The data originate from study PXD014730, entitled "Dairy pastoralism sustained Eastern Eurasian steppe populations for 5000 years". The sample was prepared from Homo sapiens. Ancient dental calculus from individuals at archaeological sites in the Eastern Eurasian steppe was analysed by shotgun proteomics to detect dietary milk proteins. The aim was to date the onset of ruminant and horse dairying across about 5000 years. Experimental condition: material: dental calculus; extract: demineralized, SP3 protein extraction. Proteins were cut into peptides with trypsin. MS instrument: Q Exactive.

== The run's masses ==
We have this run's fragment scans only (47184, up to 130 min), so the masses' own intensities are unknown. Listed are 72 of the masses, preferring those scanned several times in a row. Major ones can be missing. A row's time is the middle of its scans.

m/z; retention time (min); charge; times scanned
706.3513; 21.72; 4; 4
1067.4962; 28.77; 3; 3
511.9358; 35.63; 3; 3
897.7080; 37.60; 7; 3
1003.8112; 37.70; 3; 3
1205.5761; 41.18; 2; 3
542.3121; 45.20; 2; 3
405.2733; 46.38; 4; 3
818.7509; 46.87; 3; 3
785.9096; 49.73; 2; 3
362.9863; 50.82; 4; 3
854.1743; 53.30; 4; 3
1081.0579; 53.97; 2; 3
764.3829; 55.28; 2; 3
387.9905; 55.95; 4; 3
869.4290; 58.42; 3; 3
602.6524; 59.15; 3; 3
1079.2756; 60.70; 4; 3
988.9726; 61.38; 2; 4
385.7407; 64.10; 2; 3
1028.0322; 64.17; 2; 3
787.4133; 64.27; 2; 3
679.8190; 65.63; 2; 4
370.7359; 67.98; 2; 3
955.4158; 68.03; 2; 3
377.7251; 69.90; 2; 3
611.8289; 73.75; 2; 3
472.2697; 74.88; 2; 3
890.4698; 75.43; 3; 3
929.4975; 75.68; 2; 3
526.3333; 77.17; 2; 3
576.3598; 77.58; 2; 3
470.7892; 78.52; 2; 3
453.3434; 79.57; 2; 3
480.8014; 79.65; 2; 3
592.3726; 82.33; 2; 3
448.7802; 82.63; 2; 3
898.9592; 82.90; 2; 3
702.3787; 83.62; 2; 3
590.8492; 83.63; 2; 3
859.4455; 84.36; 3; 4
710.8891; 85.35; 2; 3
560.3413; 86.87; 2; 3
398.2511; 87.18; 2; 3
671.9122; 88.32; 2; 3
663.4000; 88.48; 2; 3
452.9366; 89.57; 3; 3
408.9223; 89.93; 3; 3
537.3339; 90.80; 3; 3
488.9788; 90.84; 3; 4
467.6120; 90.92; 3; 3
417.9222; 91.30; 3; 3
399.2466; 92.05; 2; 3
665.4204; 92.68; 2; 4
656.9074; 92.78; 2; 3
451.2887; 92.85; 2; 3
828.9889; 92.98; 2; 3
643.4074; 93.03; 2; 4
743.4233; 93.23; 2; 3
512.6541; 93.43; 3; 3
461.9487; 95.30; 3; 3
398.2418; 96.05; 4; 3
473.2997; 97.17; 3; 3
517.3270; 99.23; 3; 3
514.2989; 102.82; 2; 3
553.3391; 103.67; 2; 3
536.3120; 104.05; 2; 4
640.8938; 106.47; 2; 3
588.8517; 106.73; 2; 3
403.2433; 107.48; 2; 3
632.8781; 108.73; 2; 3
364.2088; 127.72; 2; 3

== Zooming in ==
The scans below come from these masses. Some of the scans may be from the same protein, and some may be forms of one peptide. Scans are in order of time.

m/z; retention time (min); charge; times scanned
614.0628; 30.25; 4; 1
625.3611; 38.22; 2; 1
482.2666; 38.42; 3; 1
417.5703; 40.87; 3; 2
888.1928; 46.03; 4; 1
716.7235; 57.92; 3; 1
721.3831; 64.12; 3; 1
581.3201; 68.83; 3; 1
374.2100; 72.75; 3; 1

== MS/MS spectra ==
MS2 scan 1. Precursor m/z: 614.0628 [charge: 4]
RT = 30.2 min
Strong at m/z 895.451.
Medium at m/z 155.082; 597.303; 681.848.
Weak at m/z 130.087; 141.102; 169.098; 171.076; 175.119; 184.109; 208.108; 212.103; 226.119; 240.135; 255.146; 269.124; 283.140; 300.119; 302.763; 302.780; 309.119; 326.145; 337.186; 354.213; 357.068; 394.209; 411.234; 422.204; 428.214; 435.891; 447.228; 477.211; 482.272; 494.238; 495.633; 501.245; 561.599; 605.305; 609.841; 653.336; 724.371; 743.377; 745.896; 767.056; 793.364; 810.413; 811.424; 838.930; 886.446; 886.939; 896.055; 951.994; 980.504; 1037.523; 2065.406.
Top candidate: GPAGPNGIP[Oxidation]GEKGPAGERGAP[Oxidation]GPAGPR
How sure: 65%
Runners-up: something else [35%]
Protein: Collagen alpha-1(III) chain (COL3A1, P02461), if the peptide is right
Fragment ions:
895.451  y19^2+
155.082  b2
597.303  y19^3+
681.848  y15^2+
653.336  y14^2+
724.371  y23^3+
226.119  b3
269.124  GPN internal
886.939  y19-NH3^2+
745.896  y16^2+
354.213  KGPA internal
212.103  PN internal
767.056  y25^3+
980.504  y21^2+
175.119  y1
743.377  y24^3+
283.140  b4
326.145  GPNG internal
838.930  y18^2+
208.108  b3-H2O
886.446  y19-H2O^2+
171.076  P[Oxidation]G internal
951.994  y20^2+
810.413  y17^2+
300.119  P[Oxidation]GE internal
1037.523  y22^2+
255.146  y2-NH3
435.891  y14^3+
428.214  P[Oxidation]GEK internal
141.102  PA-CO internal
169.098  PA internal
477.211  b6-NH3
184.109  PN-CO internal
494.238  b6

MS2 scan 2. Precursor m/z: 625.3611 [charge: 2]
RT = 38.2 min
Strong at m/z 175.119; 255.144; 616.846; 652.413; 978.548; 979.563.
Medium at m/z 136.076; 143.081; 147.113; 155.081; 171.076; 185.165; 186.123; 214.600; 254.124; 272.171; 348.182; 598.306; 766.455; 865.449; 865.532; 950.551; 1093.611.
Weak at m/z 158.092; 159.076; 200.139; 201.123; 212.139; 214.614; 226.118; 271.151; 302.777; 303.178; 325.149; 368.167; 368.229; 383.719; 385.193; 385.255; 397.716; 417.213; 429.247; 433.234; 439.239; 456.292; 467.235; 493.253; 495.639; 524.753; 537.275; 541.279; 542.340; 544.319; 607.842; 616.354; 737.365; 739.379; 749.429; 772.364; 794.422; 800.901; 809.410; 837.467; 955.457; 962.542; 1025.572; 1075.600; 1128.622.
Top candidate: NRNVNPVALPR
How sure: 99%
Runners-up: none
Protein: Cathepsin G (CTSG, P08311)
Fragment ions:
616.846  precursor-NH3^2+
175.119  y1
255.144  y2-NH3
979.563  y9
652.413  y6
978.548  b9
272.171  y2
766.455  y7
950.551  a9
598.306  b5
254.124  b2-NH3
348.182  b6^2+
865.532  y8
616.354  precursor-H2O^2+
158.092  y1-NH3
397.716  b7^2+
1075.600  b10
794.422  b7
433.234  b8^2+
456.292  y4
271.151  b2
368.167  b3-NH3
962.542  y9-NH3
368.229  y3-NH3
385.255  y3
467.235  b4-NH3
385.193  b3
749.429  y7-NH3

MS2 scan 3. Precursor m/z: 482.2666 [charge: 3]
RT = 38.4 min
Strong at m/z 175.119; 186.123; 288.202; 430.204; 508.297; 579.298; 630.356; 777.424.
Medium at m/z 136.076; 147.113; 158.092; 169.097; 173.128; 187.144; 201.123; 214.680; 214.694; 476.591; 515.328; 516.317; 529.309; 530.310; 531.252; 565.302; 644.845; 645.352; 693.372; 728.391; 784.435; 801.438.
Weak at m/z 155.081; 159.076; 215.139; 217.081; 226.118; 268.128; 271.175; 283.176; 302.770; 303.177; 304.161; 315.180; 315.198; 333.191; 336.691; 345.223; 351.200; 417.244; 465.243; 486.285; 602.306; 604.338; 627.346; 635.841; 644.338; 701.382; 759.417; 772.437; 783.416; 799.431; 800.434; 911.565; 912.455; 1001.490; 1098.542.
Top candidate: RGTDTLREVQ[Deamidated]LR
How sure: 99%
Runners-up: none
Protein: Cathepsin G (CTSG, P08311)
Fragment ions:
175.119  y1
579.298  b10^2+
288.202  y2
430.204  b4
508.297  y8^2+
476.591  precursor-NH3^3+
645.352  y5
644.845  y11^2+
187.144  TL-CO internal
158.092  b3^2+
531.252  b5
784.435  y6-NH3
516.317  y4
800.434  b7
159.076  GT internal
465.243  b8^2+
315.180  b3
215.139  TL internal
644.338  b6
772.437  a7
271.175  y2-NH3
417.244  y3
635.841  b11^2+
627.346  y5-H2O
217.081  TD internal
912.455  b8-NH3
783.416  b7-NH3

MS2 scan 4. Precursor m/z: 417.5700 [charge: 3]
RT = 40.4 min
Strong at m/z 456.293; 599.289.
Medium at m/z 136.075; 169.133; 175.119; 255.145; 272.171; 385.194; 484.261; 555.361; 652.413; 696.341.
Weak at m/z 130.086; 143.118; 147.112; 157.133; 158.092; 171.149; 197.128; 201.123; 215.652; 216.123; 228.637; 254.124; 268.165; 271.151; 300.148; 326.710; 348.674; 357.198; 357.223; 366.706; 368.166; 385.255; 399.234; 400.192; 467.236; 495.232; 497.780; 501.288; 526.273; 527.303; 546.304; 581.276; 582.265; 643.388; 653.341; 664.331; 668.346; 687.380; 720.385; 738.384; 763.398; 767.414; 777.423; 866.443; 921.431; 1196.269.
Compared with scan 2, this peptide measures about 0.98 Da heavier. Shared peaks include scan 2's b2, b3, y1, y2, y3, y4 and y6. Shifted by that mass, divided by the ion's charge: that scan's b5 to 599.289, b6^2+ to 348.674.
Top candidate: NRNVN[Deamidated]PVALPR
How sure: 99%
Runners-up: none
Protein: Cathepsin G (CTSG, P08311)
Fragment ions:
456.293  y4
599.289  b5
175.119  y1
652.413  y6
555.361  y5
169.133  PV-CO internal
255.145  y2-NH3
385.194  b3
484.261  b4
272.171  y2
696.341  b6
197.128  PV internal
581.276  b5-H2O
271.151  b2
326.710  y6^2+
385.255  y3
300.148  b5^2+
158.092  y1-NH3
268.165  PVA internal
254.124  b2-NH3
582.265  b5-NH3
348.674  b6^2+
467.236  b4-NH3
368.166  b3-NH3
357.198  a3
866.443  b8
668.346  a6

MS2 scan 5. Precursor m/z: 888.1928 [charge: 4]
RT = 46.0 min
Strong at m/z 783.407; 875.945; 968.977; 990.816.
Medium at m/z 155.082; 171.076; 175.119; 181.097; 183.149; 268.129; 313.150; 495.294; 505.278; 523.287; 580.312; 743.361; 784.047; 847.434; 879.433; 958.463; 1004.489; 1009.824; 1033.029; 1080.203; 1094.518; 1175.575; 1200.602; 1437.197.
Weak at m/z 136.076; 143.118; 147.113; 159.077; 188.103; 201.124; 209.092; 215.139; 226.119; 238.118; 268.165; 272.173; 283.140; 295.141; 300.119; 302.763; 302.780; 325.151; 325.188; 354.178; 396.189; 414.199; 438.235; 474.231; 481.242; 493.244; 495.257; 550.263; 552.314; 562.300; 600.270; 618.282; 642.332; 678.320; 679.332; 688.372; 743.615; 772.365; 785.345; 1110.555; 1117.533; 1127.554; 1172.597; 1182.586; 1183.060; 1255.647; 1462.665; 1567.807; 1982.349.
Top candidate: GPTGPIGPP[Oxidation]GPAGQP[Oxidation]GDKGEGGAP[Oxidation]GLP[Oxidation]GIAGPRGSP[Oxidation]GER
How sure: 35%
Runners-up: something else [65%]
Protein: Collagen alpha-1(III) chain (COL3A1, P02461), if the peptide is right
Fragment ions:
990.816  y32^3+
783.407  y16^2+
968.977  y21^2+
875.945  y19^2+
1009.824  y33^3+
175.119  y1
784.047  y25^3+
958.463  y31^3+
1175.575  y25^2+
523.287  b6
155.082  b2
580.312  b7
171.076  P[Oxidation]G internal
847.434  b10
1200.602  b14
1033.029  y22^2+
268.129  GPP[Oxidation] internal
505.278  b6-H2O
181.097  y3^2+
313.150  b4
1437.197  y31^2+
495.294  a6
414.199  P[Oxidation]GDK internal
562.300  b7-H2O
226.119  GPA internal
238.118  b3-H2O
552.314  a7
268.165  GPI internal
325.151  GPP[Oxidation]G internal
283.140  GPAG internal
295.141  b4-H2O
618.282  y6
1182.586  b14-H2O
159.077  TG internal
474.231  y4
396.189  P[Oxidation]GPAG internal
354.178  PAGQ internal
600.270  y6-H2O
493.244  PP[Oxidation]GPAG internal
300.119  P[Oxidation]GE internal
325.188  GPIG internal

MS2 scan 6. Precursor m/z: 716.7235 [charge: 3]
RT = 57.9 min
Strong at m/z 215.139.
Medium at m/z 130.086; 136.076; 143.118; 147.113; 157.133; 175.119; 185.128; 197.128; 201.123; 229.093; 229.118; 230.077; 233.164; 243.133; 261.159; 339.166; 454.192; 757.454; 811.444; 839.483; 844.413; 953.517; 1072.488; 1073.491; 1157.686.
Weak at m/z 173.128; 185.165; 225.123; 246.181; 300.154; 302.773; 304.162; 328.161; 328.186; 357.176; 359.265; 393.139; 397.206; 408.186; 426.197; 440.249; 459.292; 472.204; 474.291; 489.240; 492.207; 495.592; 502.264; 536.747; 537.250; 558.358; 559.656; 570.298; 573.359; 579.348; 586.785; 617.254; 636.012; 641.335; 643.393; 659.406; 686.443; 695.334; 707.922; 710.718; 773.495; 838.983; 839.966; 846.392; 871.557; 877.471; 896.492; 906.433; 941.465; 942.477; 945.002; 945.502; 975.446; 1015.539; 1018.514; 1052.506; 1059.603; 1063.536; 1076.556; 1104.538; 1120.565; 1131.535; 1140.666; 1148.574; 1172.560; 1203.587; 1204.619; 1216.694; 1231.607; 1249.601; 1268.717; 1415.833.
Top candidate: Q[Deamidated]INDYVEKGTQGKIVDLVK
How sure: 99%
Runners-up: none
Protein: Alpha-1-antitrypsin (SERPINA1, P01009)
Fragment ions:
215.139  a2
136.076  imm(Y)
147.113  y1
130.086  y1-NH3
953.517  y17^2+
454.192  b4-H2O
201.123  VE-CO internal
229.118  VE internal
243.133  b2
1157.686  y11
757.454  y14^2+
839.483  y15^2+ M+1
230.077  ND internal
339.166  b3-H2O
393.139  NDY internal
359.265  y3
225.123  b2-H2O
838.983  y15^2+
871.557  y8
246.181  y2
707.922  y13^2+
896.492  y16^2+
945.502  y17-NH3^2+ M+1
710.718  precursor-H2O^3+
686.443  y6
643.393  y12^2+
573.359  y5
617.254  b5-H2O
474.291  y4
945.002  y17-NH3^2+
579.348  y11^2+
328.186  IVD internal
492.207  NDYV internal
357.176  b3
472.204  b4
636.012  y17^3+
1131.535  b10-H2O
1140.666  y11-NH3

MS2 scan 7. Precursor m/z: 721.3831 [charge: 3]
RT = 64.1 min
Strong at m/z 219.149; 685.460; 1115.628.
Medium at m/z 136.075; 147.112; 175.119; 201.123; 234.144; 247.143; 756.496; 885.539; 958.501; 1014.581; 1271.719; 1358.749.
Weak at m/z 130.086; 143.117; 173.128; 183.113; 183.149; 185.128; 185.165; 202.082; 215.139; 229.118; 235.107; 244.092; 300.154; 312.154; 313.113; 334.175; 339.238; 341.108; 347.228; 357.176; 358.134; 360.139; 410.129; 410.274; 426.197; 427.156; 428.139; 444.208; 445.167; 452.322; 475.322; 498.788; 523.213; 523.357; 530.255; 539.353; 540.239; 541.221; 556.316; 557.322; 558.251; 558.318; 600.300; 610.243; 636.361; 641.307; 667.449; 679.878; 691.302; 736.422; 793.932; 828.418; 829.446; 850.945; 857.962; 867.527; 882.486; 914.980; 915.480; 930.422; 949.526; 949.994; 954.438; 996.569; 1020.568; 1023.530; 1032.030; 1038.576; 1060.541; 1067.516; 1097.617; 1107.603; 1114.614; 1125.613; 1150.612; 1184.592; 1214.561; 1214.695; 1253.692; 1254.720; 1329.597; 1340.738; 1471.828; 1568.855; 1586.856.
Top candidate: VFSNGADLSGVTEEAPLKLSK
How sure: 99%
Runners-up: none
Protein: Alpha-1-antitrypsin (SERPINA1, P01009)
Fragment ions:
219.149  a2
1115.628  y10
685.460  y6
247.143  b2
1358.749  y13
1271.719  y12
756.496  y7
1014.581  y9
885.539  y8
201.123  LS internal
234.144  y2
958.501  y19^2+
147.112  y1
339.238  PLK internal
347.228  y3
229.118  DL internal
857.962  y17^2+
235.107  FS internal
244.092  GAD internal
679.878  y13^2+
475.322  y4
202.082  SN internal
173.128  LS-CO internal
130.086  y1-NH3
793.932  y15^2+
558.318  y10^2+
1214.695  y11
183.113  LS-H2O internal
949.994  y19-NH3^2+
736.422  y14^2+
1471.828  y14
334.175  b3
1586.856  y15
915.480  y18^2+ M+1
452.322  PLKL internal
930.422  b10-H2O
358.134  NGAD internal
410.274  APLK internal
914.980  y18^2+
539.353  PLKLS internal
636.361  y12^2+
1032.030  y20^2+
829.446  y16^2+
360.139  TEE internal
357.176  GADL internal
996.569  y9-H2O
667.449  y6-H2O
1097.617  y10-H2O
867.527  y8-H2O
498.788  y9-H2O^2+
300.154  ADL internal
691.302  b7
1340.738  y13-H2O
1568.855  y15-H2O

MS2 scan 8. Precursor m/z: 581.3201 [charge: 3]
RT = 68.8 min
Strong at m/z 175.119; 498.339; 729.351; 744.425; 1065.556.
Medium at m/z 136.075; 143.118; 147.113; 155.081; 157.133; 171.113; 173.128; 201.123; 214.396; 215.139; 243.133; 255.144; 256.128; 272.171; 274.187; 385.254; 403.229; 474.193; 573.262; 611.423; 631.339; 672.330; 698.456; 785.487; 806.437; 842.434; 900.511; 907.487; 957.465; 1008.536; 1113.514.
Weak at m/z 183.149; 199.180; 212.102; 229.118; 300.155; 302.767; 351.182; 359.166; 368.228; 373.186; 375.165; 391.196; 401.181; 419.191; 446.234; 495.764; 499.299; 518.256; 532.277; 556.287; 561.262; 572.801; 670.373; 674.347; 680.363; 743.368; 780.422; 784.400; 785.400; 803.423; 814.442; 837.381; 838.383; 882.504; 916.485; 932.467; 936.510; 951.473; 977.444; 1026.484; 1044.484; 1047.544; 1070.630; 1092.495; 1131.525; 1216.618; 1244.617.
Top candidate: unknown

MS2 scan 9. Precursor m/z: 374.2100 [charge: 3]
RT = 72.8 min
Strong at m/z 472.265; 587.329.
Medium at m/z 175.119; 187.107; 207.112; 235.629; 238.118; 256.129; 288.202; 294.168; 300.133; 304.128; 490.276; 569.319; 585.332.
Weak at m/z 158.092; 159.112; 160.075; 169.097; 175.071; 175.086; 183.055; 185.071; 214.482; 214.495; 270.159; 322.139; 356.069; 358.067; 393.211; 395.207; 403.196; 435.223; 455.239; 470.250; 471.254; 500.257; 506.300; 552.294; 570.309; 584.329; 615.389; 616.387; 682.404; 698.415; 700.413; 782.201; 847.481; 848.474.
Top candidate: VSSFLPW[Oxidation]IR
How sure: 75%
Runners-up: something else [25%]
Protein: Cathepsin G (CTSG, P08311), if the peptide is right
Fragment ions:
587.329  y4
472.265  y3-H2O
288.202  y2
175.119  y1
490.276  y3
256.129  b3-H2O
304.128  SSF-H2O internal
569.319  y4-H2O
187.107  b2
294.168  y4^2+
300.133  PW[Oxidation] internal
322.139  SSF internal
159.112  a2
403.196  b4-H2O
700.413  y5
175.071  SS internal
435.223  SSFL internal
169.097  b2-H2O
847.481  y6
158.092  y1-NH3

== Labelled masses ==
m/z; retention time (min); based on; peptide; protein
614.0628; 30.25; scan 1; GPAGPNGIP[Oxidation]GEKGPAGERGAP[Oxidation]GPAGPR (uncertain); COL3A1, if the peptide is right
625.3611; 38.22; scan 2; NRNVNPVALPR; CTSG
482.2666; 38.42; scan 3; RGTDTLREVQ[Deamidated]LR; CTSG
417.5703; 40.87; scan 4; NRNVN[Deamidated]PVALPR; CTSG
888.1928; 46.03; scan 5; GPTGPIGPP[Oxidation]GPAGQP[Oxidation]GDKGEGGAP[Oxidation]GLP[Oxidation]GIAGPRGSP[Oxidation]GER (only a guess); COL3A1, if the peptide is right
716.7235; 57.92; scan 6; Q[Deamidated]INDYVEKGTQGKIVDLVK; SERPINA1
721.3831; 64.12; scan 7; VFSNGADLSGVTEEAPLKLSK; SERPINA1
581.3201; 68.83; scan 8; unknown; -
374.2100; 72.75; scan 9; VSSFLPW[Oxidation]IR (uncertain); CTSG, if the peptide is right

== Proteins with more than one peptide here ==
- Scans 2, 3 and 4: 2 peptides of Cathepsin G (CTSG, P08311). These scans cover residues 121-131 and 154-165 of its 255 residues. Scan 9 may belong here too.
- Scans 6 and 7: 2 peptides of Alpha-1-antitrypsin (SERPINA1, P01009). These scans cover residues 180-198 and 335-355 of its 418 residues.